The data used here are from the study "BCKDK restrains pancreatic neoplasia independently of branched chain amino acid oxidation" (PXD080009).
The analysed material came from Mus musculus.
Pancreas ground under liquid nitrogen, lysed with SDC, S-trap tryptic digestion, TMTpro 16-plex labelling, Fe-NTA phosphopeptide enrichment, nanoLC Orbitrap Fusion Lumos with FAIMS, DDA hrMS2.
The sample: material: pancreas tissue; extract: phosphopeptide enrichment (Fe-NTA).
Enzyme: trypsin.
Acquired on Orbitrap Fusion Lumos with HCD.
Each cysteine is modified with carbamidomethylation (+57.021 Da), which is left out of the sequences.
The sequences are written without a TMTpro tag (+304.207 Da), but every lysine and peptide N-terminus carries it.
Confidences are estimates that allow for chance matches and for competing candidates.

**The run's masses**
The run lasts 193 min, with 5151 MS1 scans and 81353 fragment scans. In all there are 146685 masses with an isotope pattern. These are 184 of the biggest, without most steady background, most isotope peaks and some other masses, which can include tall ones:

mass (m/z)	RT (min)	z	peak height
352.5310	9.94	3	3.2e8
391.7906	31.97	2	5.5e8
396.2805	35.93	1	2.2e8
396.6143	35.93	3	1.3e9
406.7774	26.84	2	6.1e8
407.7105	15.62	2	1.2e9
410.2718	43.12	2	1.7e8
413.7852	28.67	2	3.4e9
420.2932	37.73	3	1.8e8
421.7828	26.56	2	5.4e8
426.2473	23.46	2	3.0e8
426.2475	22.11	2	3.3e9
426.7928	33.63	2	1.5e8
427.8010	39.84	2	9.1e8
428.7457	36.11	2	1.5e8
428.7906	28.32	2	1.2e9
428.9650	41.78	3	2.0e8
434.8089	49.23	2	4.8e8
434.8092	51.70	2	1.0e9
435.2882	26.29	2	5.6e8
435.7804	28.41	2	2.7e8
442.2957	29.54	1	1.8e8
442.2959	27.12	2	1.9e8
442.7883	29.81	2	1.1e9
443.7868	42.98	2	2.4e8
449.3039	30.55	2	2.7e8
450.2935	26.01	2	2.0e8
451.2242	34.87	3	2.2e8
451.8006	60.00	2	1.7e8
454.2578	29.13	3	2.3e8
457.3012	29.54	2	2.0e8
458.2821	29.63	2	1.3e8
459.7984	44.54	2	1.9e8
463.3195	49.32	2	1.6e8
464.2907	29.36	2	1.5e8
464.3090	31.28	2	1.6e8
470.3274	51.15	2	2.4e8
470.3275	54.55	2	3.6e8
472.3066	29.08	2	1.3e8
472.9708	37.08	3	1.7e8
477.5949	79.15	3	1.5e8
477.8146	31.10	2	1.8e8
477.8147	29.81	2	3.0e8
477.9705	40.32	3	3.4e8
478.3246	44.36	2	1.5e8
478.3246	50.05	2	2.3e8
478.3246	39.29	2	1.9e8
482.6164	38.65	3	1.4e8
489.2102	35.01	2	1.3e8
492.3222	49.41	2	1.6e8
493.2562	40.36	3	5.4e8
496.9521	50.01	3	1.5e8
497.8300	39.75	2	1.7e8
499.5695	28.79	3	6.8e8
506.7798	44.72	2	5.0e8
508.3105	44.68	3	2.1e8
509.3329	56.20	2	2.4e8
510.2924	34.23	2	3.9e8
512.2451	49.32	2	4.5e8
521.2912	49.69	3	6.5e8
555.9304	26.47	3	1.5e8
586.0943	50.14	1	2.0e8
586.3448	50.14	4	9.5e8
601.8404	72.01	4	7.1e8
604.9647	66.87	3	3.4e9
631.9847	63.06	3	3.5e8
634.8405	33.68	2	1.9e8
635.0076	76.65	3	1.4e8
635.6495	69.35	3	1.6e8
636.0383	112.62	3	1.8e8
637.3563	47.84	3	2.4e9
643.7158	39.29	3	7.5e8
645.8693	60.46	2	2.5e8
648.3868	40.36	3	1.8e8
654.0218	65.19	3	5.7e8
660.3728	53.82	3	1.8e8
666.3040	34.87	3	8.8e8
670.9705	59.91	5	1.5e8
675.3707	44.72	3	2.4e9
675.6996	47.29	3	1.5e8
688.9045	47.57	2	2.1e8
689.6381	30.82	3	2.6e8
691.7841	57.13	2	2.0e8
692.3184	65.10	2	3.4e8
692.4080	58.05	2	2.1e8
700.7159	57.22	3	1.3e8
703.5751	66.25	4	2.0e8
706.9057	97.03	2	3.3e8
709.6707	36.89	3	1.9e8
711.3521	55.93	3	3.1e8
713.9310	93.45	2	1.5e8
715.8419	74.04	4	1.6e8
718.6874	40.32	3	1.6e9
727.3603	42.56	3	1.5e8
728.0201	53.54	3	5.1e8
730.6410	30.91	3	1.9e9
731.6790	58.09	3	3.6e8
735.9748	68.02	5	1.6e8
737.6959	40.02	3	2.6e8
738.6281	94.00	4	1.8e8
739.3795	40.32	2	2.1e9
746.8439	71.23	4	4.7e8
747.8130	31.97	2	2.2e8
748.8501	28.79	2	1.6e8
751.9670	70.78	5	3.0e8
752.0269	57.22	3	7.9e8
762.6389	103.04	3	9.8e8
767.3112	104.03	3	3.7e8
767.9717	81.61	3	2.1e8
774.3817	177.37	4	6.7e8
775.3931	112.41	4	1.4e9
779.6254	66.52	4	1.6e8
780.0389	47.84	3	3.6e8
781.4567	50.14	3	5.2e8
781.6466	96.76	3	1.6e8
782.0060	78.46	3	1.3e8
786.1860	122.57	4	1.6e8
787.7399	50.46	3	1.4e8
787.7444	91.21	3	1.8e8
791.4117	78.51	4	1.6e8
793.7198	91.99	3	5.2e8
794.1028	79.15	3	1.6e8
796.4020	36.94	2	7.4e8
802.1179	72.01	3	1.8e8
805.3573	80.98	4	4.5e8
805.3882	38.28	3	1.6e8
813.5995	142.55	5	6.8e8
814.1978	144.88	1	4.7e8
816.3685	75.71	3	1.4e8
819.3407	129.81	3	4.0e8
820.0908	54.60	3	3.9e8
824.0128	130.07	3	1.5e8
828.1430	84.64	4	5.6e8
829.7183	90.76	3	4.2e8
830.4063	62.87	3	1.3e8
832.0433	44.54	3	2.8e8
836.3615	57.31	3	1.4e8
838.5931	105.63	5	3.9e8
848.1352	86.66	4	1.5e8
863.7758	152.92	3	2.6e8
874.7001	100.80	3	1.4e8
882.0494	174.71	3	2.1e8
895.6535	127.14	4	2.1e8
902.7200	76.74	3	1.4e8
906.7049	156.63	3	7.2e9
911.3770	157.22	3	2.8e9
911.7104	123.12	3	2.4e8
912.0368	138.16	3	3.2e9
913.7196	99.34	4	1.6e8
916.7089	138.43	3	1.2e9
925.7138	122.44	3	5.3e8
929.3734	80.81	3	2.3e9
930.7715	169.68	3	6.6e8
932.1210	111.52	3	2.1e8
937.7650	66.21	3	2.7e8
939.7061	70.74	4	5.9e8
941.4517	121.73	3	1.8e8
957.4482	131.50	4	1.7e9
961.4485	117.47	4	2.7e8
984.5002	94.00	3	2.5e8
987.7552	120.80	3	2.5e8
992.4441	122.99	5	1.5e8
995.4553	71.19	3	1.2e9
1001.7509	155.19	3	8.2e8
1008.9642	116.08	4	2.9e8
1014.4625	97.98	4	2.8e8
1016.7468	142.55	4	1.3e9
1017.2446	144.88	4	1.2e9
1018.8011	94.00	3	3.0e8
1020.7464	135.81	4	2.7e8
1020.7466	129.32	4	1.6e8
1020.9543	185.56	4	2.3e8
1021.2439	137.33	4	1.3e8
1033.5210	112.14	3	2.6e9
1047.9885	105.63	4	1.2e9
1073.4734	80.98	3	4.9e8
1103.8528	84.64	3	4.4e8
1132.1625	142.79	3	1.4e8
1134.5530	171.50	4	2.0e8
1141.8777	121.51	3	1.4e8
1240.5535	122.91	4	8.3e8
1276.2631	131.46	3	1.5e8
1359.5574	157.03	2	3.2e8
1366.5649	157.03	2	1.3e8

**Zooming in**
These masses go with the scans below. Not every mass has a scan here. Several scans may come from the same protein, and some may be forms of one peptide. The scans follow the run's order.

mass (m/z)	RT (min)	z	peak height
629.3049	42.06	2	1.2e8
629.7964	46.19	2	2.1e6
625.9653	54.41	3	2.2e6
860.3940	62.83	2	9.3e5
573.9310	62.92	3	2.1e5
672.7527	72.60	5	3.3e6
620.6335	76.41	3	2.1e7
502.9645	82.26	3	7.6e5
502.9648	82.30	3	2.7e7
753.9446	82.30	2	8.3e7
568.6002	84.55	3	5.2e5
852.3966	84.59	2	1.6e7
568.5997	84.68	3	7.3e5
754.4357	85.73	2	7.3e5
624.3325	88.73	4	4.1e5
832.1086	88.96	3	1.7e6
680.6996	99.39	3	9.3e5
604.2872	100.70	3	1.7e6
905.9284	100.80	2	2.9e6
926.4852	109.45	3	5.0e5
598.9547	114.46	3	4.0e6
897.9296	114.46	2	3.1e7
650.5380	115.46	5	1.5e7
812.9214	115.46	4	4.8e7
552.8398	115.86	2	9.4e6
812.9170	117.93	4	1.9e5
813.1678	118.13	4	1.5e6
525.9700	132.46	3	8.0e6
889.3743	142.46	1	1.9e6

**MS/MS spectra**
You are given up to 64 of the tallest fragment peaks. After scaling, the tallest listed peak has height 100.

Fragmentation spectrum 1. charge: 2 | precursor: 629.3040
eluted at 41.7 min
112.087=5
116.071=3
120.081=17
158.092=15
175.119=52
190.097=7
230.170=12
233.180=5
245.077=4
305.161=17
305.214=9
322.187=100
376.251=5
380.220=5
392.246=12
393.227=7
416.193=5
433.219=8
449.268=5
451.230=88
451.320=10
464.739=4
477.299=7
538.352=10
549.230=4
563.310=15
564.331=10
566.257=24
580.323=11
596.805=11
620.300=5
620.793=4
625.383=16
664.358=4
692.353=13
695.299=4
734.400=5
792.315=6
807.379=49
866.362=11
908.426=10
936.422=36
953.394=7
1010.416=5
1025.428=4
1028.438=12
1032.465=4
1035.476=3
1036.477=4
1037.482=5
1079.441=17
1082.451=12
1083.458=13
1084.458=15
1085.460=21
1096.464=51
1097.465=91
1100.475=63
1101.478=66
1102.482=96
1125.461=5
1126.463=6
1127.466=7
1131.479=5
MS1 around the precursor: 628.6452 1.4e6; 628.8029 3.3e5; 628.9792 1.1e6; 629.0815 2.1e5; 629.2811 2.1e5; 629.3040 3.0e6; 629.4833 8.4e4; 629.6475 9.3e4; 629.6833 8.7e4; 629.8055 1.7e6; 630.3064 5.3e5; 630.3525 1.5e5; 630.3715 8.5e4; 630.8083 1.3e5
Rank 1: SGNEDEFR
Confidence: confident, 99%
From: Pancreatic alpha-amylase 2a5 (Amy2a5, P00688) (or a close relative)
Peak annotations: y1 +R = 175.119; y2 +F = 322.187; y3 +E = 451.230; y4 +D = 566.257; y5 +E = 695.299; y7 +GN = 866.362; b1 +S = 392.246; b2 +G = 449.268; b3 +N = 563.310; b4 +E = 692.353; b5 +D = 807.379; b6 +E = 936.422; y1-17 = 158.092; y2-17 = 305.161; y3-18 = 433.219; y4-17 = 549.230; y6-17 = 792.315; a4 = 664.358; a6 = 908.426; parent-18^2 = 620.300; parent-17^2 = 620.793; internal-ED = 245.077; immonium R-17 = 112.087; immonium F = 120.081; cleaved tag = 305.214

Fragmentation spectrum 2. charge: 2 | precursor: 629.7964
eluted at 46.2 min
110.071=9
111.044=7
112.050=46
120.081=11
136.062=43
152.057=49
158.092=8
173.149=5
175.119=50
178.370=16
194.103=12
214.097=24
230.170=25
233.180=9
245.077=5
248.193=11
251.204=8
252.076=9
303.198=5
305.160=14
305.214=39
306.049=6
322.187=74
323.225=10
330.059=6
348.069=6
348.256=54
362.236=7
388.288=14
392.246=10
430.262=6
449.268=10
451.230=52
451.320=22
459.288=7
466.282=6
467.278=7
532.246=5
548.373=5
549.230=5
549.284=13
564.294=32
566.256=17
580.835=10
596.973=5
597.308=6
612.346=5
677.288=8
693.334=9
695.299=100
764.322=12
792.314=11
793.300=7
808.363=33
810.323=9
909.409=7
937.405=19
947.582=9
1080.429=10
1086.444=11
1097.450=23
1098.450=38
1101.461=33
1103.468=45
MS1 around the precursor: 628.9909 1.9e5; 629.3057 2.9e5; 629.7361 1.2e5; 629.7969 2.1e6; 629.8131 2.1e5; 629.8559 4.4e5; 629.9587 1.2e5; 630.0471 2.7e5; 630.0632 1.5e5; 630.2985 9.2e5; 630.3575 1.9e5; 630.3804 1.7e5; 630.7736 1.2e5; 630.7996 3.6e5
Against scan 1, the neutral mass is about 0.98 Da heavier. Shared peaks include scan 1's b1, b2, y1, y2, y3, y4 and y5. Moved by the same mass: that scan's b3 to 564.294, b4 to 693.334, b5 to 808.363, b6 to 937.405.
Rank 1: SGN(deam)EDEFR
Confidence: confident, 99%
From: Pancreatic alpha-amylase 2a5 (Amy2a5, P00688) (or a close relative)
Peak annotations: y1 +R = 175.119; y2 +F = 322.187; y3 +E = 451.230; y4 +D = 566.256; y5 +E = 695.299; y6 +N(deam) = 810.323; b1 +S = 392.246; b2 +G = 449.268; b3 +N(deam) = 564.294; b4 +E = 693.334; b5 +D = 808.363; b6 +E = 937.405; y1-17 = 158.092; y2-17 = 305.160; y4-17 = 549.230; y5-18 = 677.288; y6-18 = 792.314; y6-17 = 793.300; a6 = 909.409; internal-N(deam)E = 245.077; immonium F = 120.081; cleaved tag = 305.214

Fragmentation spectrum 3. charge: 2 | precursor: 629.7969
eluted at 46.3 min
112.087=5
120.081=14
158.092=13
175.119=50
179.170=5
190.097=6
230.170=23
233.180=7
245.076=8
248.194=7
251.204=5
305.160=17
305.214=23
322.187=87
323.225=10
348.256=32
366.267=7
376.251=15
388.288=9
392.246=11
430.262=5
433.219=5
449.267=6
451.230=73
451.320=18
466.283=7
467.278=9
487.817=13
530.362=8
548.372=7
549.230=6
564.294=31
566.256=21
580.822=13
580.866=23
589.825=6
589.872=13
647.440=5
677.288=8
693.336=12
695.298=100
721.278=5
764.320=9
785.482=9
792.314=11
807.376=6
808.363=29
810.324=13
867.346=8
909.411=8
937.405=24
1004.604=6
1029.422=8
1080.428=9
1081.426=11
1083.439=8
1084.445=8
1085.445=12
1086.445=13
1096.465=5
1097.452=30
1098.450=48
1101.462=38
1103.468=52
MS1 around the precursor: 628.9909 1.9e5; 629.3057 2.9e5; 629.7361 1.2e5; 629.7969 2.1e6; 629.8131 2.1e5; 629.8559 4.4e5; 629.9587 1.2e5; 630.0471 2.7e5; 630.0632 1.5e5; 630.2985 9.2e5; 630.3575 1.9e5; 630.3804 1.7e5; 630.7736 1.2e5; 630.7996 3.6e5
The same precursor as scan 2 and at about the same time. Recurring here: scan 2's b5, b6, y1, y2, y3, y4, y5 and y6.
Rank 1: SGN(deam)EDEFR
Confidence: confident, 99%
From: Pancreatic alpha-amylase 2a5 (Amy2a5, P00688) (or a close relative)
Peak annotations: y1 +R = 175.119; y2 +F = 322.187; y3 +E = 451.230; y4 +D = 566.256; y5 +E = 695.298; y6 +N(deam) = 810.324; y7 +G = 867.346; b1 +S = 392.246; b2 +G = 449.267; b3 +N(deam) = 564.294; b4 +E = 693.336; b5 +D = 808.363; b6 +E = 937.405; y1-17 = 158.092; y2-17 = 305.160; y3-18 = 433.219; y4-17 = 549.230; y5-18 = 677.288; y6-18 = 792.314; a6 = 909.411; internal-N(deam)E = 245.076; immonium R-17 = 112.087; immonium F = 120.081; cleaved tag = 305.214

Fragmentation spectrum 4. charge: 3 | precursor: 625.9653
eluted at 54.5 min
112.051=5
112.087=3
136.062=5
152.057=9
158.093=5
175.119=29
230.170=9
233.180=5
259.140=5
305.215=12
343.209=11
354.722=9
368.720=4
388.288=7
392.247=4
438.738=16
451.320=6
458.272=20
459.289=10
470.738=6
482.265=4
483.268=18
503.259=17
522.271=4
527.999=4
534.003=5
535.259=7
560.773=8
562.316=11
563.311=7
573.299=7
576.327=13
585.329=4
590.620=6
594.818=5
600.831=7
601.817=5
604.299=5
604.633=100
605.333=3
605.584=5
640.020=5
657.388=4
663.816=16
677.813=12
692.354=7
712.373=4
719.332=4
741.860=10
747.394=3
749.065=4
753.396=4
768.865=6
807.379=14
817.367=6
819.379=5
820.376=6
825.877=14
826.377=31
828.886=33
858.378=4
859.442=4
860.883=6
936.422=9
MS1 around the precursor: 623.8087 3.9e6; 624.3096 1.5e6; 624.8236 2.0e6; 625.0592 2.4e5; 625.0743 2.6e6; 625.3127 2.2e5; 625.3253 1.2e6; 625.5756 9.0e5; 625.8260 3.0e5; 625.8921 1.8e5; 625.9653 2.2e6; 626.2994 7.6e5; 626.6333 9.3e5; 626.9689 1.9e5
Against scan 1, this peptide measures about 618.28 Da heavier. Shared peaks include that scan's b1, b3, b4, b5, b6 and y1.
Rank 1: SGNEDEFRDM(ox)VTR
Confidence: confident, 99%
From: Pancreatic alpha-amylase 2a5 (Amy2a5, P00688)
Peak annotations: y1 +R = 175.119; y4 +M(ox)VT = 522.271; y7^2 +FRD = 470.738; y8^2 +E = 535.259; b1 +S = 392.247; b3 +GN = 563.311; b4 +E = 692.354; b5 +D = 807.379; b6 +E = 936.422; b9^2 +FRD = 677.813; y1-17 = 158.093; y2-17 = 259.140; y4-64 = 458.272; y5-64 = 573.299; y7-64^2 = 438.738; y8-64^2 = 503.259; parent-64^3 = 604.633; immonium R-17 = 112.087; cleaved tag = 305.215

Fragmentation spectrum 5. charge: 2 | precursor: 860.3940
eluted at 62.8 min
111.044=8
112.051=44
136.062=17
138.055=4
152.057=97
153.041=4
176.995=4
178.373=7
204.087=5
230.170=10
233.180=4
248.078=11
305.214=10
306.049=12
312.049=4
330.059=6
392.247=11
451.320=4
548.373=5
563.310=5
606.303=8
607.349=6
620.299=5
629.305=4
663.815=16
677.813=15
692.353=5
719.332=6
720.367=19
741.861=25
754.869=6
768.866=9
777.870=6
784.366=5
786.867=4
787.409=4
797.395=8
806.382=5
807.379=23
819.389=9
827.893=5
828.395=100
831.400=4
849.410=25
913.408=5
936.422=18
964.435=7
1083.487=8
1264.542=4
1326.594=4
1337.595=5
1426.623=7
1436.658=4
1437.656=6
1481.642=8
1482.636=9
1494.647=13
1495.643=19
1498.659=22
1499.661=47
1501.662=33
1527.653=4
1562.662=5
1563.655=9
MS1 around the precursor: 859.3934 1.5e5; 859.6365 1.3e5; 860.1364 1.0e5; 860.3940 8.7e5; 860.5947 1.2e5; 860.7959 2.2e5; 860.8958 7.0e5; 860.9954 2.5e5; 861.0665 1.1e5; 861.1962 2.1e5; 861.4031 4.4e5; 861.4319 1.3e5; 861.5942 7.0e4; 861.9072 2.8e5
Compared with scan 4, this peptide measures about 156.10 Da lighter. Recurring here: scan 4's b1, b3, b4, b5, b6 and b9^2.
Rank 1: SGNEDEFRDM(ox)VT
Confidence: confident, 99%
From: Pancreatic alpha-amylase 2a5 (Amy2a5, P00688)
Peak annotations: y6 = 784.366; y7 +E = 913.408; b1 +S = 392.247; b3 +GN = 563.310; b4 +E = 692.353; b5 +D = 807.379; b6 +E = 936.422; b7 +F = 1083.487; b8^2 +R = 620.299; b9^2 +D = 677.813; b10 +M(ox) = 1501.662; y6-64 = 720.367; y7-64 = 849.410; y8-64 = 964.435; y11-64 = 1264.542; b9-17 = 1337.595; b10-64 = 1437.656; parent-64^2 = 828.395; cleaved tag = 305.214

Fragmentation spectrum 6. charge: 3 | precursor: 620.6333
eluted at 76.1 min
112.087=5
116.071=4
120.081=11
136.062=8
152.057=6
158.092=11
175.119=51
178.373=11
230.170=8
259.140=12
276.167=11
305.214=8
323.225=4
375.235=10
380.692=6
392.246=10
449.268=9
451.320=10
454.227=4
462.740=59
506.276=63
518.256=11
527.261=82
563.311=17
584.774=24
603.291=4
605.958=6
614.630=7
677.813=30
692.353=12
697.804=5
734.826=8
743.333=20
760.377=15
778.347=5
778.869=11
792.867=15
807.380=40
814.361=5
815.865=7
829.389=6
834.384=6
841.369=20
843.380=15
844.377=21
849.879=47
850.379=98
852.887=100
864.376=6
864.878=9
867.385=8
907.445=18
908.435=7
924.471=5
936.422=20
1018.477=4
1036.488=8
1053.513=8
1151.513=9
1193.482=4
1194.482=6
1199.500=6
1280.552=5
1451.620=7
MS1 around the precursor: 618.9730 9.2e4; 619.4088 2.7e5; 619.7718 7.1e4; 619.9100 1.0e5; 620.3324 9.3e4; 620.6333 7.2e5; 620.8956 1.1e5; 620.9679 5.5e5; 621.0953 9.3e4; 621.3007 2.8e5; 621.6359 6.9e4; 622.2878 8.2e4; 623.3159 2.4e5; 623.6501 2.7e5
Relative to scan 4, the neutral mass is about 16.00 Da lighter. Recurring here: that scan's b1, b3, b4, b5, b6, b9^2 and y1. Moved by the same mass, divided by the ion's charge: scan 4's y4 to 506.276, y7^2 to 462.740, y8^2 to 527.261.
Rank 1: SGNEDEFRDMVTR
Confidence: confident, 99%
From: Pancreatic alpha-amylase 2a5 (Amy2a5, P00688)
Peak annotations: y1 +R = 175.119; y2 +T = 276.167; y3 +V = 375.235; y4 +M = 506.276; y7 +FRD = 924.471; y7^2 = 462.740; y8 +E = 1053.513; y8^2 = 527.261; y9^2 +D = 584.774; y12^2 +GNE = 734.826; b1 +S = 392.246; b2 +G = 449.268; b3 +N = 563.311; b4 +E = 692.353; b5 +D = 807.380; b6 +E = 936.422; b9^2 +FRD = 677.813; b10^2 +M = 743.333; b11^2 +V = 792.867; y1-17 = 158.092; y2-17 = 259.140; y5-18 = 603.291; y6-17 = 760.377; y6-17^2 = 380.692; y7-17 = 907.445; y7-17^2 = 454.227; y8-17 = 1036.488; y8-18^2 = 518.256; y9-17 = 1151.513; y10-17 = 1280.552; y11-17^2 = 697.804; y12-17 = 1451.620; b12-18^2 = 834.384; parent-18^3 = 614.630; immonium R-17 = 112.087; immonium F = 120.081; cleaved tag = 305.214

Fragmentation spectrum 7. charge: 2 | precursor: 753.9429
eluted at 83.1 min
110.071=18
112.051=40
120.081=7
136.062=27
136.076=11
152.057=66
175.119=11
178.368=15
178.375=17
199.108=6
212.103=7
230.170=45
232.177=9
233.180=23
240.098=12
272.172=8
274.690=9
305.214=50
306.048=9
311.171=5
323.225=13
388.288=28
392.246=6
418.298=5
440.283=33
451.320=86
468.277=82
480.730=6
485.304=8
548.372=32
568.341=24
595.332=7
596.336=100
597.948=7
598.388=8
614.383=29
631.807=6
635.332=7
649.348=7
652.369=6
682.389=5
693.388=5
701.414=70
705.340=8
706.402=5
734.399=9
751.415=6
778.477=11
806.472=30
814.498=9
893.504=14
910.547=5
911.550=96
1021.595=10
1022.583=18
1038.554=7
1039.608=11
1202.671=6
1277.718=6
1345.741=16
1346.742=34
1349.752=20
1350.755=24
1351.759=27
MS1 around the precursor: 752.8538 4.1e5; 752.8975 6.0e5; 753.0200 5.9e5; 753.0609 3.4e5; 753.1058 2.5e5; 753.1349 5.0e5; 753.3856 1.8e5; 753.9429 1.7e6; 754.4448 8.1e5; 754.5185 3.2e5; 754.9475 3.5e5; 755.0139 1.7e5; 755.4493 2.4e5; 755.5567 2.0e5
Rank 1: YQPISYK
Confidence: confident, 99%
From: Pancreatic alpha-amylase 2a5 (Amy2a5, P00688) (or a close relative)
Peak annotations: y1 +K = 451.320; y2 +Y = 614.383; y3 +S = 701.414; y4 +I = 814.498; y5 +P = 911.550; y6 +Q = 1039.608; b1 +Y = 468.277; b2 +Q = 596.336; b3 +P = 693.388; b4 +I = 806.472; b5 +S = 893.504; y6-18 = 1021.595; y6-17 = 1022.583; b6-18 = 1038.554; a1 = 440.283; a2 = 568.341; a4 = 778.477; immonium Y = 136.076; cleaved tag = 305.214

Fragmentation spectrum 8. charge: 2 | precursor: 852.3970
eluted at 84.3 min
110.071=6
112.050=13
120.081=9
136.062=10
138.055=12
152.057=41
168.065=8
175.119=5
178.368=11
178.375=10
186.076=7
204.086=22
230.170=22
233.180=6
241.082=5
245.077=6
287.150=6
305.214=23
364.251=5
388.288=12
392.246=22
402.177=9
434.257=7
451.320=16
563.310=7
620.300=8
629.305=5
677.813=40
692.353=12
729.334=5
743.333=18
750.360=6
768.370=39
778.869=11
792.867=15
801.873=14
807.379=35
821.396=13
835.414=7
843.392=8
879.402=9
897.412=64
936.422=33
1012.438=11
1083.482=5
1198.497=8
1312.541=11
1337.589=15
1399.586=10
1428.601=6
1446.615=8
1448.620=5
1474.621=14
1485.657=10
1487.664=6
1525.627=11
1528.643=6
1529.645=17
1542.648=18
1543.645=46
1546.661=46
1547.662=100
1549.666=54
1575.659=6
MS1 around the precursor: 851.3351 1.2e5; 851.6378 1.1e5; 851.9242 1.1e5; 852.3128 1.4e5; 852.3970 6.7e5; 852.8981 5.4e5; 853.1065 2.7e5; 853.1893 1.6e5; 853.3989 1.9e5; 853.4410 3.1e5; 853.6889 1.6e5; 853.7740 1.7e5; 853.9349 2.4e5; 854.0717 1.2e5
Compared with scan 5, the neutral mass is about 15.99 Da lighter. The peaks in common include scan 5's b1, b3, b4, b5, b6, b7, b8^2 and b9^2. Shifted by that mass: scan 5's b10 to 1485.657, y6 to 768.370, y7 to 897.412.
Rank 1: SGNEDEFRDMVT
Confidence: confident, 99%
From: Pancreatic alpha-amylase 2a5 (Amy2a5, P00688)
Peak annotations: y6 = 768.370; y7 +E = 897.412; y8 +D = 1012.438; y11 +GNE = 1312.541; b1 +S = 392.246; b3 +GN = 563.310; b4 +E = 692.353; b5 +D = 807.379; b6 +E = 936.422; b7 +F = 1083.482; b8^2 +R = 620.300; b9^2 +D = 677.813; b10 +M = 1485.657; b10^2 = 743.333; b11^2 +V = 792.867; y6-18 = 750.360; y7-18 = 879.402; b9-17 = 1337.589; a1 = 364.251; parent-18^2 = 843.392; immonium F = 120.081; cleaved tag = 305.214

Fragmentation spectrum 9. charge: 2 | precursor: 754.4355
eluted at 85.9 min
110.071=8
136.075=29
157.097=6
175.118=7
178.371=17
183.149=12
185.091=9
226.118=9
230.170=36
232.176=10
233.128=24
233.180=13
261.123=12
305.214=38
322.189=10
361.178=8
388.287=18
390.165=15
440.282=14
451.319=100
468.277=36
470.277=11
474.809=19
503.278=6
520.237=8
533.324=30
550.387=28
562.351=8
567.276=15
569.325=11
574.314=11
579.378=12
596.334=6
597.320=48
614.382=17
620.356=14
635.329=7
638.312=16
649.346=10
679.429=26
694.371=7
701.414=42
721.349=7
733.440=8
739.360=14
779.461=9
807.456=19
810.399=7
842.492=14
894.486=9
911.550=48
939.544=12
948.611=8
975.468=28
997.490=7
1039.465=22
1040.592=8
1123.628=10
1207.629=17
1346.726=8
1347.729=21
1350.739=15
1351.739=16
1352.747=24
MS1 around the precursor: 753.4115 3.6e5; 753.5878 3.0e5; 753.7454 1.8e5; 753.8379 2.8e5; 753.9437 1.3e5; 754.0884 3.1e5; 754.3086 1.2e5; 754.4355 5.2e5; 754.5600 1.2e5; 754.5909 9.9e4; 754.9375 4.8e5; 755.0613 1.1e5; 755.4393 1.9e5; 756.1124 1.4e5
Compared with scan 7, the neutral mass is about 0.99 Da heavier. Recurring here: scan 7's b1, y1, y2, y3 and y5. Shifted by that mass: that scan's b2 to 597.320, b3 to 694.371, b4 to 807.456, b5 to 894.486, y6 to 1040.592.
Rank 1: YQ(deam)PISYK
Confidence: confident, 99%
From: Pancreatic alpha-amylase 2a5 (Amy2a5, P00688) (or a close relative)
Peak annotations: y1 +K = 451.319; y2 +Y = 614.382; y3 +S = 701.414; y5 +PI = 911.550; y6 +Q(deam) = 1040.592; b1 +Y = 468.277; b2 +Q(deam) = 597.320; b3 +P = 694.371; b4 +I = 807.456; b5 +S = 894.486; a1 = 440.282; a2 = 569.325; a4 = 779.461; immonium Y = 136.075; cleaved tag = 305.214

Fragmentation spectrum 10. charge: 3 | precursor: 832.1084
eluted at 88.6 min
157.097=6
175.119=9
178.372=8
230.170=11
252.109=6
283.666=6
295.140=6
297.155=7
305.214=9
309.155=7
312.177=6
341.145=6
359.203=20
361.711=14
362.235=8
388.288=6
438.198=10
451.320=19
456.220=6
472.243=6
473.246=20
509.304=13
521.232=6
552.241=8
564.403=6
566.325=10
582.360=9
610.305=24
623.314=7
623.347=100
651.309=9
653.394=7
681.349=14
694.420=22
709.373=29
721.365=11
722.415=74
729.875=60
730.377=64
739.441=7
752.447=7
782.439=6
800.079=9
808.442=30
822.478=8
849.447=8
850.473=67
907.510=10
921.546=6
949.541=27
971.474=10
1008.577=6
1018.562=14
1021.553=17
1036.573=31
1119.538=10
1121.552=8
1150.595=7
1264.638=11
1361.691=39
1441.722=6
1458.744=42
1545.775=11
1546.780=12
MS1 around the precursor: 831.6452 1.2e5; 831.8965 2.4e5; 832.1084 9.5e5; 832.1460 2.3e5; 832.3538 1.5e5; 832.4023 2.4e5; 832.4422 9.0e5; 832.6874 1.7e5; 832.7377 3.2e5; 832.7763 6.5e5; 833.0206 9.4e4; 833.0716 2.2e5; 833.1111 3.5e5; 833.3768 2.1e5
Rank 1: GFGGVQVSPPNENVVVHNPSR
Confidence: confident, 99%
From: Pancreatic alpha-amylase 2a5 (Amy2a5, P00688)
Peak annotations: y1 +R = 175.119; y3 +PS = 359.203; y4 +N = 473.246; y5 +H = 610.305; y6 +V = 709.373; y7 +V = 808.442; y8 +V = 907.510; y9 +N = 1021.553; y10 +E = 1150.595; y11 +N = 1264.638; y12 +P = 1361.691; y12^2 = 681.349; y13 +P = 1458.744; y13^2 = 729.875; y14 +S = 1545.775; b1 +G = 362.235; b2 +F = 509.304; b3 +G = 566.325; b4 +G = 623.347; b5 +V = 722.415; b6 +Q = 850.473; b7 +V = 949.541; b8 +S = 1036.573; y4-17 = 456.220; y13-17 = 1441.722; y13-17^2 = 721.365; b8-18 = 1018.562; a5 = 694.420; a6 = 822.478; a7 = 921.546; a8 = 1008.577; internal-GV = 157.097; internal-HN = 252.109; internal-PPN = 309.155; internal-PNE = 341.145; internal-PPNE = 438.198; internal-PPNEN = 552.241; internal-PPNENV = 651.309; cleaved tag = 305.214; y13^2+i = 730.377; y14+i = 1546.780

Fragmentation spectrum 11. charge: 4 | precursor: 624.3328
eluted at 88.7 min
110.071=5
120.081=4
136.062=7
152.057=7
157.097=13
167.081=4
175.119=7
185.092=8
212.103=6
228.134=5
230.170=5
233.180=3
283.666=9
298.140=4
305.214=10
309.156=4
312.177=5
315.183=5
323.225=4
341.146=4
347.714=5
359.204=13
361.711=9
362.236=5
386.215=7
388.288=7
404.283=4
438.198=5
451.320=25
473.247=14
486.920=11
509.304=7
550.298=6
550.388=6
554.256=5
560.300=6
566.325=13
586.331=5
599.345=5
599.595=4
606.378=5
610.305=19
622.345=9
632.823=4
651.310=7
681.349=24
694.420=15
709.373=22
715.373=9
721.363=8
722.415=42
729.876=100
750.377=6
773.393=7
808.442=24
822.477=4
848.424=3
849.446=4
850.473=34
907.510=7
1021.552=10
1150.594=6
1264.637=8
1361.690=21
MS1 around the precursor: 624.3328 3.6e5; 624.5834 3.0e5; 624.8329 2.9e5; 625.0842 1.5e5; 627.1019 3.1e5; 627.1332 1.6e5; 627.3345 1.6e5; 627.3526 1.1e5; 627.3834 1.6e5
Same neutral mass as scan 10, at another charge and at about the same time. Recurring here: that scan's y7, y8, y9, y10, y11, y12, y12^2 and y13^2.
Rank 1: GFGGVQVSPPNENVVVHNPSR
Confidence: confident, 99%
From: Pancreatic alpha-amylase 2a5 (Amy2a5, P00688)
Peak annotations: y1 +R = 175.119; y3 +PS = 359.204; y4 +N = 473.247; y5 +H = 610.305; y6 +V = 709.373; y7 +V = 808.442; y8 +V = 907.510; y9 +N = 1021.552; y10 +E = 1150.594; y11 +N = 1264.637; y11^2 = 632.823; y12 +P = 1361.690; y12^2 = 681.349; y13^2 +P = 729.876; y13^3 = 486.920; y14^2 +S = 773.393; b1 +G = 362.236; b2 +F = 509.304; b3 +G = 566.325; b5 +GV = 722.415; b6 +Q = 850.473; y13-17^2 = 721.363; a5 = 694.420; a6 = 822.477; internal-GV = 157.097; internal-SP-18 = 167.081; internal-SP = 185.092; internal-PN = 212.103; internal-VQ = 228.134; internal-PPN = 309.156; internal-PNE = 341.146; internal-PPNE = 438.198; internal-PNENV = 554.256; internal-PPNENV = 651.310; immonium H = 110.071; immonium F = 120.081; cleaved tag = 305.214

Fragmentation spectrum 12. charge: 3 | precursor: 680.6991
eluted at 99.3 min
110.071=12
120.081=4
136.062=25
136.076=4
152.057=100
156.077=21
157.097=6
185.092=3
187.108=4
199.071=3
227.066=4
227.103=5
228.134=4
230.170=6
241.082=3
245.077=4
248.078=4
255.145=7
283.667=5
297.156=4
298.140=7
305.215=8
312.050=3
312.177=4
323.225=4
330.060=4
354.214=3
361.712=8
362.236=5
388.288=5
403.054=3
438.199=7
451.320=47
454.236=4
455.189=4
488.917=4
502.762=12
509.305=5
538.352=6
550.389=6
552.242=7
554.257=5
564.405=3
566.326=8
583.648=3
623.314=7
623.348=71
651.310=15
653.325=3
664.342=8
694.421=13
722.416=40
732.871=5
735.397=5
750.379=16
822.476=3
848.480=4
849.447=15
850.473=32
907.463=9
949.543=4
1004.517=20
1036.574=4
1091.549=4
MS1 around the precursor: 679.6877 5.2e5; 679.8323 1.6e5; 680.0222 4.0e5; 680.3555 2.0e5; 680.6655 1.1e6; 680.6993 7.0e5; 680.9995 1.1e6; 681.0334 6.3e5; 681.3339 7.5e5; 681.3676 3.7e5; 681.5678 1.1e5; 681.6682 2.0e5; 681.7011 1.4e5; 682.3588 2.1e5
Compared with scan 11, this peptide measures about 454.23 Da lighter. Shared peaks include scan 11's b1, b2, b3, b5 and b6. Shifted by that mass, divided by the ion's charge: scan 11's y5 to 156.077 (y1 here), y6 to 255.145 (y2 here), y7 to 354.214 (y3 here), y12 to 907.463 (y8 here), y12^2 to 454.236 (y8^2 here).
Rank 1: GFGGVQVSPPNENVVVH
Confidence: confident, 99%
From: Pancreatic alpha-amylase 2a5 (Amy2a5, P00688)
Peak annotations: y1 +H = 156.077; y2 +V = 255.145; y3 +V = 354.214; y8 = 907.463; y8^2 = 454.236; y9 +P = 1004.517; y9^2 = 502.762; y10 +S = 1091.549; b1 +G = 362.236; b2 +F = 509.305; b3 +G = 566.326; b4 +G = 623.348; b5 +V = 722.416; b6 +Q = 850.473; b7 +V = 949.543; b8 +S = 1036.574; a5 = 694.421; a6 = 822.476; internal-PPNE = 438.199; internal-PNEN = 455.189; internal-PPNEN = 552.242; internal-PNENV = 554.257; internal-PPNENV = 651.310; internal-PNENVV = 653.325; immonium H = 110.071; immonium F = 120.081; cleaved tag = 305.215

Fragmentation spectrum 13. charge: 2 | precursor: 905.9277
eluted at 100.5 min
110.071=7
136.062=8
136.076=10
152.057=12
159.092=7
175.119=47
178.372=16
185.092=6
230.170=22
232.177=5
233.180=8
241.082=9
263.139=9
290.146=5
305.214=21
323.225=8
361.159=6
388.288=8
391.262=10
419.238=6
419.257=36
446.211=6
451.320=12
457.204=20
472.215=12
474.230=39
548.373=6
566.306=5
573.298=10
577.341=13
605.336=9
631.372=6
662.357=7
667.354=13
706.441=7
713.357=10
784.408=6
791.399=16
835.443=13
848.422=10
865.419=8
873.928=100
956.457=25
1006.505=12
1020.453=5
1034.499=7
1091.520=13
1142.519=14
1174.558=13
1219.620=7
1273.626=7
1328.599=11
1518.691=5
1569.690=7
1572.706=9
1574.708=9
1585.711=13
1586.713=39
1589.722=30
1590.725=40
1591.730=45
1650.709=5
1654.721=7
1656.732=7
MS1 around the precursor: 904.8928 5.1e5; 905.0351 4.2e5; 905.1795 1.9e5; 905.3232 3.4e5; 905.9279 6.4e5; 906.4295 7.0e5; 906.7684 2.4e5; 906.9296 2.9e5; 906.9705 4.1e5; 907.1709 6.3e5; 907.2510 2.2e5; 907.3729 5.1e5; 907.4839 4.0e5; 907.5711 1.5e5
Rank 1: NWGEGWGM(ox)VPSDR
Confidence: confident, 99%
From: a variant or close relative of Pancreatic alpha-amylase 2a5 (Amy2a5, P00688)
Peak annotations: y1 +R = 175.119; y2 +D = 290.146; y4 +PS = 474.230; y5 +V = 573.298; y9 = 1020.453; b1 +N = 419.257; b2 +W = 605.336; b3 +G = 662.357; b4 +E = 791.399; b5 +G = 848.422; b6 +W = 1034.499; b7 +G = 1091.520; y4-17 = 457.204; y7-64 = 713.357; y9-64 = 956.457; y11-64 = 1142.519; y12-64 = 1328.599; b8-64 = 1174.558; b9-64 = 1273.626; a1 = 391.262; a2 = 577.341; a6 = 1006.505; parent-64^2 = 873.928; immonium W = 159.092; cleaved tag = 305.214

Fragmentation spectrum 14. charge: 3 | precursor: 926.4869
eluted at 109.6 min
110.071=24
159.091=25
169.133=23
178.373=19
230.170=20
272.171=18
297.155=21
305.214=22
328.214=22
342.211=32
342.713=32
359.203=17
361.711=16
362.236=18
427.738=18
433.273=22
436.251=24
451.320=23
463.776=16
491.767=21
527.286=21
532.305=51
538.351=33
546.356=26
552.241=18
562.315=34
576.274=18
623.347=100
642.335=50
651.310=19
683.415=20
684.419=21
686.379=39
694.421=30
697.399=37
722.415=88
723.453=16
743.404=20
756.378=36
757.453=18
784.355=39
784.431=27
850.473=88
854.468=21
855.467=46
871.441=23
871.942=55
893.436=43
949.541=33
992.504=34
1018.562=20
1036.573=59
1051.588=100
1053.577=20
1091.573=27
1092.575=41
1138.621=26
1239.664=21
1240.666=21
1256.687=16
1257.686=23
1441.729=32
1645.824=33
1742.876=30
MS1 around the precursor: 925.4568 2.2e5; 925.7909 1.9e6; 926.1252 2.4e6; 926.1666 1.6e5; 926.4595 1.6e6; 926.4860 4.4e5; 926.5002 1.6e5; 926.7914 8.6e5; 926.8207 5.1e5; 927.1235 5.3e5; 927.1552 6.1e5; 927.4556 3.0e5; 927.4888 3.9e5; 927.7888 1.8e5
Against scan 10, this peptide measures about 283.14 Da heavier. The peaks in common include that scan's b1, b4, b5, b6, b7 and b8. Moved by the same mass: scan 10's y3 to 642.335 (y5 here), y4 to 756.378 (y6 here), y5 to 893.436 (y7 here), y6 to 992.504 (y8 here), y7 to 1091.573 (y9 here).
Rank 1: GFGGVQVSPPNENVVVHNPSRPW
Confidence: confident, 99%
From: Pancreatic alpha-amylase 2a5 (Amy2a5, P00688)
Peak annotations: y5 = 642.335; y6 +N = 756.378; y7 +H = 893.436; y8 +V = 992.504; y9 +V = 1091.573; y15^2 = 871.441; b1 +G = 362.236; b4 +FGG = 623.347; b5 +V = 722.415; b6 +Q = 850.473; b7 +V = 949.541; b8 +S = 1036.573; b8-18 = 1018.562; a5 = 694.421; internal-PPNEN = 552.241; internal-PPNENV = 651.310; immonium H = 110.071; immonium W = 159.091; cleaved tag = 305.214

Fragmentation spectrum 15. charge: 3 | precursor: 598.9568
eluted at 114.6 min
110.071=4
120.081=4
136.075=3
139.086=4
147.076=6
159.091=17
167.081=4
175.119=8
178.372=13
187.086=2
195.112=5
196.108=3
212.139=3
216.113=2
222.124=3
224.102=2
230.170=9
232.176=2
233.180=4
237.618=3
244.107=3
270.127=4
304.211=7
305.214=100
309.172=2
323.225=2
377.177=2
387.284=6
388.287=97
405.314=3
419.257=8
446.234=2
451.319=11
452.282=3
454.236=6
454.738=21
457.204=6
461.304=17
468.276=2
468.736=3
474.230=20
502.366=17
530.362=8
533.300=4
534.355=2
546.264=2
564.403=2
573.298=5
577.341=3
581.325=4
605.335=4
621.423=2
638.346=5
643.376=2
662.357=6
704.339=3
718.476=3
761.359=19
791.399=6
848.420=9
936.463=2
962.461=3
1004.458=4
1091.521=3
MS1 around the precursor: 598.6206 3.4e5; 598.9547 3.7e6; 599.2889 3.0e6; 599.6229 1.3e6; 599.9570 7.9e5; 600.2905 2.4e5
Compared with scan 13, this peptide measures about 15.99 Da lighter. Recurring here: that scan's b2, b3, b4, b5, b7, y1, y4 and y5. Moved by the same mass: scan 13's y9 to 1004.458.
Rank 1: NWGEGWGMVPSDR
Confidence: confident, 99%
From: a variant or close relative of Pancreatic alpha-amylase 2a5 (Amy2a5, P00688)
Peak annotations: y1 +R = 175.119; y3 +SD = 377.177; y4 +P = 474.230; y4^2 = 237.618; y5 +V = 573.298; y6 +M = 704.339; y7 +G = 761.359; y9 +GW = 1004.458; b1 +N = 419.257; b2 +W = 605.335; b3 +G = 662.357; b4 +E = 791.399; b5 +G = 848.420; b7 +WG = 1091.521; y4-17 = 457.204; a2 = 577.341; immonium W = 159.091; cleaved tag = 305.214

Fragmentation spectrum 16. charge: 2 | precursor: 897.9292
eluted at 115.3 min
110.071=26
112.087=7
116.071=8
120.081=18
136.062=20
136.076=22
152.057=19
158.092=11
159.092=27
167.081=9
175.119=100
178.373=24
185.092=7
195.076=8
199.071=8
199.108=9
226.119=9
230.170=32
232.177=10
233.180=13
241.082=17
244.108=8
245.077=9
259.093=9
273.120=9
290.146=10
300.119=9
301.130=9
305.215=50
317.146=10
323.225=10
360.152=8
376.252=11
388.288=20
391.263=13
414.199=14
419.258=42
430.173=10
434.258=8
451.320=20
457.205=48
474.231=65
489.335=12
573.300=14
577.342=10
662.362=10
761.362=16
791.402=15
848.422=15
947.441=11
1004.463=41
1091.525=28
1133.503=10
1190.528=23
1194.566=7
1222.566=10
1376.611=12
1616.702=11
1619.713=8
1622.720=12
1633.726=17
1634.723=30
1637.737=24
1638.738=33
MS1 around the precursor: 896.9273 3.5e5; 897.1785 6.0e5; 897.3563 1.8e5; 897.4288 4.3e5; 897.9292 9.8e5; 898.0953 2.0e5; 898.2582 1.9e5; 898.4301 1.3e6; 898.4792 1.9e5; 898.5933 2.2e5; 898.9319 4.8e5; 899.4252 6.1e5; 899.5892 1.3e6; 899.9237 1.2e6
Same neutral mass as scan 15, in a different charge state. Shared peaks include that scan's b4, b5, b7, y1, y4, y5, y7 and y9.
Rank 1: NWGEGWGMVPSDR
Confidence: confident, 99%
From: a variant or close relative of Pancreatic alpha-amylase 2a5 (Amy2a5, P00688)
Peak annotations: y1 +R = 175.119; y2 +D = 290.146; y4 +PS = 474.231; y5 +V = 573.300; y7 +GM = 761.362; y8 +W = 947.441; y9 +G = 1004.463; y10 +E = 1133.503; y11 +G = 1190.528; y12 +W = 1376.611; b1 +N = 419.258; b3 +WG = 662.362; b4 +E = 791.402; b5 +G = 848.422; b7 +WG = 1091.525; b8 +M = 1222.566; y1-17 = 158.092; y2-17 = 273.120; y3-17 = 360.152; y4-17 = 457.205; a1 = 391.263; a2 = 577.342; a8 = 1194.566; internal-PS-18 = 167.081; internal-PS = 185.092; internal-WG = 244.108; internal-PSD = 300.119; internal-GWG = 301.130; internal-WGEG = 430.173; immonium R-17 = 112.087; immonium W = 159.092; cleaved tag = 305.215

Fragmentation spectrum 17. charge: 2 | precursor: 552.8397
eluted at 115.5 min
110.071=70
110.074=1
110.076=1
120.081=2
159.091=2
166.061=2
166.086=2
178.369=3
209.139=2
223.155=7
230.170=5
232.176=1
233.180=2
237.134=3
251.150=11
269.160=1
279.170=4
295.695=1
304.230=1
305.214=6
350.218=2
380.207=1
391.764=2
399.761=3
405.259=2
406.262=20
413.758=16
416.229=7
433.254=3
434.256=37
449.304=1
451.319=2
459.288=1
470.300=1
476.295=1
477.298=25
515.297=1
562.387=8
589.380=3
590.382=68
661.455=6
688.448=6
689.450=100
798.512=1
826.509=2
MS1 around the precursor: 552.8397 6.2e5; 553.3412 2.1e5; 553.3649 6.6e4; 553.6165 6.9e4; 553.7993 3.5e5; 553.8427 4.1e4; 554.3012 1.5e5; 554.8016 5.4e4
Rank 1: TAIVHLF
Confidence: confident, 99%
From: Pancreatic alpha-amylase 2a5 (Amy2a5, P00688) (or a close relative)
Peak annotations: y1 +F = 166.086; y2 +L = 279.170; y3 +H = 416.229; y4 +V = 515.297; b1 +T = 406.262; b2 +A = 477.298; b3 +I = 590.382; b4 +V = 689.450; b5 +H = 826.509; b5^2 = 413.758; b6^2 +L = 470.300; b2-18 = 459.288; a2 = 449.304; a3 = 562.387; a4 = 661.455; a5 = 798.512; internal-VH-28 = 209.139; internal-HL-28 = 223.155; internal-VH = 237.134; internal-HL = 251.150; internal-IVH = 350.218; immonium H = 110.071; immonium F = 120.081; cleaved tag = 305.214

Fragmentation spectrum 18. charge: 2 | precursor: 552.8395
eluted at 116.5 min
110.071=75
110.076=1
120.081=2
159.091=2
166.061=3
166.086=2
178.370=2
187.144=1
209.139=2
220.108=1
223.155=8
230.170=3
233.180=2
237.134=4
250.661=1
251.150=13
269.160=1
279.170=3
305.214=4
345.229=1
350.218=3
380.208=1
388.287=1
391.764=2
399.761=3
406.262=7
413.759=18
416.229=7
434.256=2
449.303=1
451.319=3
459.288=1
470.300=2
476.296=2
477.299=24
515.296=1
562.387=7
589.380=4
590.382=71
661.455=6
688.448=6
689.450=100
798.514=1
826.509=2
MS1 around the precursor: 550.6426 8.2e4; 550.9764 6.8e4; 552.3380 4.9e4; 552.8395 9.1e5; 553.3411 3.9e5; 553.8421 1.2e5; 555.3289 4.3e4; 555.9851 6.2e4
The same precursor as scan 17. Shared peaks include scan 17's b4, b5, b5^2, b6^2, y1, y2, y3 and y4.
Rank 1: TAIVHLF
Confidence: confident, 99%
From: Pancreatic alpha-amylase 2a5 (Amy2a5, P00688) (or a close relative)
Peak annotations: y1 +F = 166.086; y2 +L = 279.170; y3 +H = 416.229; y4 +V = 515.296; b1 +T = 406.262; b2 +A = 477.299; b3 +I = 590.382; b4 +V = 689.450; b5 +H = 826.509; b5^2 = 413.759; b6^2 +L = 470.300; b2-18 = 459.288; a2 = 449.303; a3 = 562.387; a4 = 661.455; a5 = 798.514; internal-VH-28 = 209.139; internal-HL-28 = 223.155; internal-VH = 237.134; internal-HL = 251.150; internal-IVH = 350.218; immonium H = 110.071; immonium F = 120.081; cleaved tag = 305.214

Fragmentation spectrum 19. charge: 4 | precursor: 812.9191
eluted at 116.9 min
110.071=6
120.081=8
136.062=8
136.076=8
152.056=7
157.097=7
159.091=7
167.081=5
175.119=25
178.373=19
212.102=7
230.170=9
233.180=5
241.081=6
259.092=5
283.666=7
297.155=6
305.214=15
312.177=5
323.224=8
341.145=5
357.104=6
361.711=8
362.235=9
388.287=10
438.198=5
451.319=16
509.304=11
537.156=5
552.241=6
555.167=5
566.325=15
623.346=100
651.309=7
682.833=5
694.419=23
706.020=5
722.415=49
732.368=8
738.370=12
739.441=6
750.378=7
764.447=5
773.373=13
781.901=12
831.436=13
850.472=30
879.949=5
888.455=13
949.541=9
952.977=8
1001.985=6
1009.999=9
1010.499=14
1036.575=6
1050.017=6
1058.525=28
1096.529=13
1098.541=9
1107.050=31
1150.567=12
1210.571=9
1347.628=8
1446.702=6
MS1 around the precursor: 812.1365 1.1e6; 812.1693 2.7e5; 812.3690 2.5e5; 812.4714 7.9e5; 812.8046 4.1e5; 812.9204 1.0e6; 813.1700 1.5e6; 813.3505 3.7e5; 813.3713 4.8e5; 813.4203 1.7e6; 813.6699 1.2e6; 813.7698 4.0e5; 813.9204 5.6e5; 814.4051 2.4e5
Against scan 14, this peptide measures about 471.21 Da heavier. The peaks in common include that scan's b1, b4, b5, b6, b7 and b8. Moved by the same mass, divided by the ion's charge: scan 14's y15^2 to 1107.050 (y18^2 here).
Rank 1: GFGGVQVSPPNENVVVHNPSRPWWER
Confidence: confident, 99%
From: Pancreatic alpha-amylase 2a5 (Amy2a5, P00688)
Peak annotations: y1 +R = 175.119; y5 = 773.373; y10^2 = 682.833; y11^2 +V = 732.368; y12^2 +V = 781.901; y13^2 +V = 831.436; y14^2 +N = 888.455; y15^2 +E = 952.977; y16^2 +N = 1009.999; y17^2 +P = 1058.525; y17^3 = 706.020; y18^2 +P = 1107.050; y18^3 = 738.370; y19^2 +S = 1150.567; b1 +G = 362.235; b2 +F = 509.304; b3 +G = 566.325; b4 +G = 623.346; b5 +V = 722.415; b6 +Q = 850.472; b7 +V = 949.541; b8 +S = 1036.575; y8-17 = 1096.529; y9-17 = 1210.571; y10-17 = 1347.628; y11-17 = 1446.702; y14-17^2 = 879.949; y17-17^2 = 1050.017; y18-17^2 = 1098.541; a5 = 694.419; internal-GV = 157.097; internal-PN = 212.102; internal-PNE = 341.145; internal-PPNE = 438.198; internal-PPNEN = 552.241; internal-PPNENV = 651.309; immonium H = 110.071; immonium F = 120.081; immonium W = 159.091; cleaved tag = 305.214; y16^2+i = 1010.499

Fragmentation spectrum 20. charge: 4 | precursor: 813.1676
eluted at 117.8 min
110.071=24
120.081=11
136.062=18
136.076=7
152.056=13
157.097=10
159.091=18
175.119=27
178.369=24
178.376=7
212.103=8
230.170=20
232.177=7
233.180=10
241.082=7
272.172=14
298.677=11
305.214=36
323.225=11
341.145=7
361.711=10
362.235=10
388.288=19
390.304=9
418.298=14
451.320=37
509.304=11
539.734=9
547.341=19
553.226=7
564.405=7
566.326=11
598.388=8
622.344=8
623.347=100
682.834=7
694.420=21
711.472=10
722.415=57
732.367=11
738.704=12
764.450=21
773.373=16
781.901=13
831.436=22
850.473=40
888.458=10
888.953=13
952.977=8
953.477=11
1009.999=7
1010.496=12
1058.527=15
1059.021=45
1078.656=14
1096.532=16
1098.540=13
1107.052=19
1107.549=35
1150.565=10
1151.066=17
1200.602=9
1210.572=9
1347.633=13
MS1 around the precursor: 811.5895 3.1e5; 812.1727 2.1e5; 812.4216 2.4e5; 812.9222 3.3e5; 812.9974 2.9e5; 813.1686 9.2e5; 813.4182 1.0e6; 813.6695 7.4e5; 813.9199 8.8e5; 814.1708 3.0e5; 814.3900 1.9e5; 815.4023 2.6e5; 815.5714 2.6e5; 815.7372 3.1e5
Compared with scan 19, this peptide measures about 0.99 Da heavier. Recurring here: scan 19's y1, y5, y10^2, y11^2, y12^2, y13^2, y14^2 and y15^2. Moved by the same mass, divided by the ion's charge: that scan's y16^2 to 1010.496, y17^2 to 1059.021, y18^2 to 1107.549, y18^3 to 738.704, y19^2 to 1151.066.
Rank 1: GFGGVQVSPPN(deam)ENVVVHNPSRPWWER
Confidence: possible, 60%
Competing matches: GFGGVQVSPPNEN(deam)VVVHNPSRPWWER - unlikely, 30%
From: Pancreatic alpha-amylase 2a5 (Amy2a5, P00688)
Peak annotations for the leading candidate: y1 +R = 175.119; y5 = 773.373; y10^2 = 682.834; y11^2 +V = 732.367; y12^2 +V = 781.901; y13^2 +V = 831.436; y14^2 +N = 888.458; y15^2 +E = 952.977; y16^2 +N(deam) = 1010.496; y17^2 +P = 1059.021; y18^2 +P = 1107.549; y18^3 = 738.704; y19^2 +S = 1151.066; y20^2 +V = 1200.602; b1 +G = 362.235; b2 +F = 509.304; b3 +G = 566.326; b4 +G = 623.347; b5 +V = 722.415; b6 +Q = 850.473; y8-17 = 1096.532; y9-17 = 1210.572; y10-17 = 1347.633; y18-18^2 = 1098.540; a5 = 694.420; internal-GV = 157.097; internal-NP = 212.103; internal-PPN(deam)EN = 553.226; immonium H = 110.071; immonium F = 120.081; immonium W = 159.091; cleaved tag = 305.214; y14^2+i = 888.953; y15^2+i = 953.477

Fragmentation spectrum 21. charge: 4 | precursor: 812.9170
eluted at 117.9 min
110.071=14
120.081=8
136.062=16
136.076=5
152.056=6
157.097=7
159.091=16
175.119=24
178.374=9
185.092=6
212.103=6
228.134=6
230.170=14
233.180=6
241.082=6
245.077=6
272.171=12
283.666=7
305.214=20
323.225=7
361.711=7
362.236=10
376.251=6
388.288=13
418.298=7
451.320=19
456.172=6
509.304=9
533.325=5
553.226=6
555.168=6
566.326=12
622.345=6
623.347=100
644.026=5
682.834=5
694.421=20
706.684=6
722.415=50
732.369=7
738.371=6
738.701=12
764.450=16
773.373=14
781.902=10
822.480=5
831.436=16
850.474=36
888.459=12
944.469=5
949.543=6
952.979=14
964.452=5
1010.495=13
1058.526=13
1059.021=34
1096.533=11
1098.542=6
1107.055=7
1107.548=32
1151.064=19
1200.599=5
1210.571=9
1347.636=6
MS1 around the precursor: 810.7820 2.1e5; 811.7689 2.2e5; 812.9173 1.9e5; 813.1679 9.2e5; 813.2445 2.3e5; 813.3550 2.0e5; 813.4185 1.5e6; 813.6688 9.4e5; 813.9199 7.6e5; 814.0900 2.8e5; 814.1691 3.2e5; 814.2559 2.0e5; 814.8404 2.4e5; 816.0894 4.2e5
The same precursor as scan 19. Shared peaks include scan 19's y11^2, y12^2, y13^2, y14^2, y15^2, y17^2, y18^2 and y18^3.
Rank 1: GFGGVQVSPPNENVVVHNPSRPWWER
Confidence: probable, 90%
From: Pancreatic alpha-amylase 2a5 (Amy2a5, P00688)
Peak annotations: y1 +R = 175.119; y5 = 773.373; y10^2 = 682.834; y11^2 +V = 732.369; y12^2 +V = 781.902; y13^2 +V = 831.436; y14^2 +N = 888.459; y15^2 +E = 952.979; y17^2 +PN = 1058.526; y18^2 +P = 1107.055; y18^3 = 738.371; b1 +G = 362.236; b2 +F = 509.304; b3 +G = 566.326; b4 +G = 623.347; b5 +V = 722.415; b6 +Q = 850.474; b7 +V = 949.543; y8-17 = 1096.533; y9-17 = 1210.571; y10-17 = 1347.636; y15-17^2 = 944.469; y18-17^2 = 1098.542; a5 = 694.421; a6 = 822.480; internal-GV = 157.097; internal-SP = 185.092; internal-PN = 212.103; internal-VQ = 228.134; immonium H = 110.071; immonium F = 120.081; immonium W = 159.091; cleaved tag = 305.214; y18^3+i = 738.701

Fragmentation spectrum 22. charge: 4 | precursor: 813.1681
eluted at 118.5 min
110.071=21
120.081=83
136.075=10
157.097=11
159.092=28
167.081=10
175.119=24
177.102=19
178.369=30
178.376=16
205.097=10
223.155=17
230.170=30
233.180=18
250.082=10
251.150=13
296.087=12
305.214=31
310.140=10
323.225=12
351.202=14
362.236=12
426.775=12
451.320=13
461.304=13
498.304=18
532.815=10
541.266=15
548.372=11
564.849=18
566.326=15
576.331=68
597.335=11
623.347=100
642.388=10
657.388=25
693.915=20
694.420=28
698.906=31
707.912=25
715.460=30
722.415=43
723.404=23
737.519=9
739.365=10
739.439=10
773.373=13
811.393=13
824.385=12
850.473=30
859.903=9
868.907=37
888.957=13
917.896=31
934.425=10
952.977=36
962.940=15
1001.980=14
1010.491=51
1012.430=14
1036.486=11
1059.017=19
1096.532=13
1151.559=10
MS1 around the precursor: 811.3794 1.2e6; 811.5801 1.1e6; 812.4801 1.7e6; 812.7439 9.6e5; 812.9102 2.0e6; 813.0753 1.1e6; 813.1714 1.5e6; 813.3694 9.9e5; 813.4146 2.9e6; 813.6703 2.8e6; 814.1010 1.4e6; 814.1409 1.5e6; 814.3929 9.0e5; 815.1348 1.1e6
Against scan 19, the neutral mass is about 1.00 Da heavier. Shared peaks include that scan's b1, b3, b4, b5, b6, y1, y5 and y15^2. Shifted by that mass, divided by the ion's charge: scan 19's y16^2 to 1010.491, y17^2 to 1059.017.
Rank 1: GFGGVQVSPPN(deam)ENVVVHNPSRPWWER
Confidence: possible, 55%
Competing matches: GFGGVQVSPPNEN(deam)VVVHNPSRPWWER - unlikely, 15%; GFGGVQVSPPNENVVVHN(deam)PSRPWWER - unlikely, 15%
From: Pancreatic alpha-amylase 2a5 (Amy2a5, P00688)
Peak annotations for the leading candidate: y1 +R = 175.119; y5 = 773.373; y15^2 = 952.977; y16^2 +N(deam) = 1010.491; y17^2 +P = 1059.017; b1 +G = 362.236; b3 +FG = 566.326; b4 +G = 623.347; b5 +V = 722.415; b6 +Q = 850.473; y8-17 = 1096.532; y16-17^2 = 1001.980; a5 = 694.420; internal-PPN(deam) = 310.140; immonium H = 110.071; immonium F = 120.081; immonium W = 159.092; cleaved tag = 305.214

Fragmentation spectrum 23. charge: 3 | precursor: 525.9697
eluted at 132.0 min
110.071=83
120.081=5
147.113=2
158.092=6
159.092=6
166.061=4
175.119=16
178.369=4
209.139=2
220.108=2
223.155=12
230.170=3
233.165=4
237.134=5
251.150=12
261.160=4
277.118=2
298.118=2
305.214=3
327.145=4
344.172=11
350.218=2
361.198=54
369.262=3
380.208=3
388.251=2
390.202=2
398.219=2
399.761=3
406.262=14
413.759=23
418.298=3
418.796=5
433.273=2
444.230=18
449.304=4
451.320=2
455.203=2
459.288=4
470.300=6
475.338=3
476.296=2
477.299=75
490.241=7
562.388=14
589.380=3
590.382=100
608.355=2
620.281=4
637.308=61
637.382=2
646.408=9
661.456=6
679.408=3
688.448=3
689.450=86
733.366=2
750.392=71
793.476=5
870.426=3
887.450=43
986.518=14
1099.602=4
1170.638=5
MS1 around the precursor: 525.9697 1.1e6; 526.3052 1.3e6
Relative to scan 17, this peptide measures about 471.22 Da heavier. The peaks in common include scan 17's b1, b2, b3, b4, b5^2 and b6^2. Moved by the same mass: scan 17's y1 to 637.308 (y4 here), y2 to 750.392 (y5 here), y3 to 887.450 (y6 here), y4 to 986.518 (y7 here).
Rank 1: TAIVHLFEWR
Confidence: confident, 99%
From: Pancreatic alpha-amylase 2a5 (Amy2a5, P00688) (or a close relative)
Peak annotations: y1 +R = 175.119; y2 +W = 361.198; y3 +E = 490.241; y4 +F = 637.308; y5 +L = 750.392; y6 +H = 887.450; y6^2 = 444.230; y7 +V = 986.518; y8 +I = 1099.602; y9 +A = 1170.638; b1 +T = 406.262; b2 +A = 477.299; b3 +I = 590.382; b4 +V = 689.450; b5^2 +H = 413.759; b6^2 +L = 470.300; b8^2 +FE = 608.355; y1-17 = 158.092; y2-17 = 344.172; y4-17 = 620.281; y5-17 = 733.366; y6-17 = 870.426; b2-18 = 459.288; a2 = 449.304; a3 = 562.388; a4 = 661.456; internal-VH-28 = 209.139; internal-HL-28 = 223.155; internal-LF-28 = 233.165; internal-VH = 237.134; internal-HL = 251.150; internal-LF = 261.160; internal-FE = 277.118; internal-IVH = 350.218; internal-LFE = 390.202; internal-HLF = 398.219; immonium H = 110.071; immonium F = 120.081; immonium W = 159.092; cleaved tag = 305.214

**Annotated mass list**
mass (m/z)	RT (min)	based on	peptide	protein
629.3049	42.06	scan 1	SGNEDEFR	Amy2a5 (or a close relative)
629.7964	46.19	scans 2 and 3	SGN(deam)EDEFR	Amy2a5 (or a close relative)
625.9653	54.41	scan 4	SGNEDEFRDM(ox)VTR	Amy2a5
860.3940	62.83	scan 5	SGNEDEFRDM(ox)VT	Amy2a5
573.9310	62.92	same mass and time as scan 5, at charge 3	SGNEDEFRDM(ox)VT	Amy2a5
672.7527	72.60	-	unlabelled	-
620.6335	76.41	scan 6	SGNEDEFRDMVTR	Amy2a5
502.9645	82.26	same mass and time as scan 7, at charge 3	YQPISYK	Amy2a5 (or a close relative)
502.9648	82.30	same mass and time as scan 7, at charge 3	YQPISYK	Amy2a5 (or a close relative)
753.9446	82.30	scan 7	YQPISYK	Amy2a5 (or a close relative)
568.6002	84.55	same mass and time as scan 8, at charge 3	SGNEDEFRDMVT	Amy2a5
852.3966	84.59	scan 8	SGNEDEFRDMVT	Amy2a5
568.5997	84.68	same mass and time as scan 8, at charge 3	SGNEDEFRDMVT	Amy2a5
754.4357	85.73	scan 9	YQ(deam)PISYK	Amy2a5 (or a close relative)
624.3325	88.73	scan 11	GFGGVQVSPPNENVVVHNPSR	Amy2a5
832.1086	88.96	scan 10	GFGGVQVSPPNENVVVHNPSR	Amy2a5
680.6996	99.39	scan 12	GFGGVQVSPPNENVVVH	Amy2a5
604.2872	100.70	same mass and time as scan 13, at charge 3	NWGEGWGM(ox)VPSDR	a variant or close relative of Amy2a5
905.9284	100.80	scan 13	NWGEGWGM(ox)VPSDR	a variant or close relative of Amy2a5
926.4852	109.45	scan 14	GFGGVQVSPPNENVVVHNPSRPW	Amy2a5
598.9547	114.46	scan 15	NWGEGWGMVPSDR	a variant or close relative of Amy2a5
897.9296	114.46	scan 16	NWGEGWGMVPSDR	a variant or close relative of Amy2a5
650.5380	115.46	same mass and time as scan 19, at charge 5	GFGGVQVSPPNENVVVHNPSRPWWER	Amy2a5
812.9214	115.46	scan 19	GFGGVQVSPPNENVVVHNPSRPWWER	Amy2a5
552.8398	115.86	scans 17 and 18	TAIVHLF	Amy2a5 (or a close relative)
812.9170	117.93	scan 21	GFGGVQVSPPNENVVVHNPSRPWWER	Amy2a5
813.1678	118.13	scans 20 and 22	GFGGVQVSPPN(deam)ENVVVHNPSRPWWER (site uncertain)	Amy2a5
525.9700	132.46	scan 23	TAIVHLFEWR	Amy2a5 (or a close relative)
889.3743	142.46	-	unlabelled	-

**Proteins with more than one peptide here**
- Scans 1, 2, 3, 4, 5, 6, 7, 8, 9, 10, 11, 12, 13, 14, 15, 16, 17, 18, 19, 20, 21, 22 and 23: 11 peptides of Pancreatic alpha-amylase 2a5 (Amy2a5, P00688) or of its close relatives.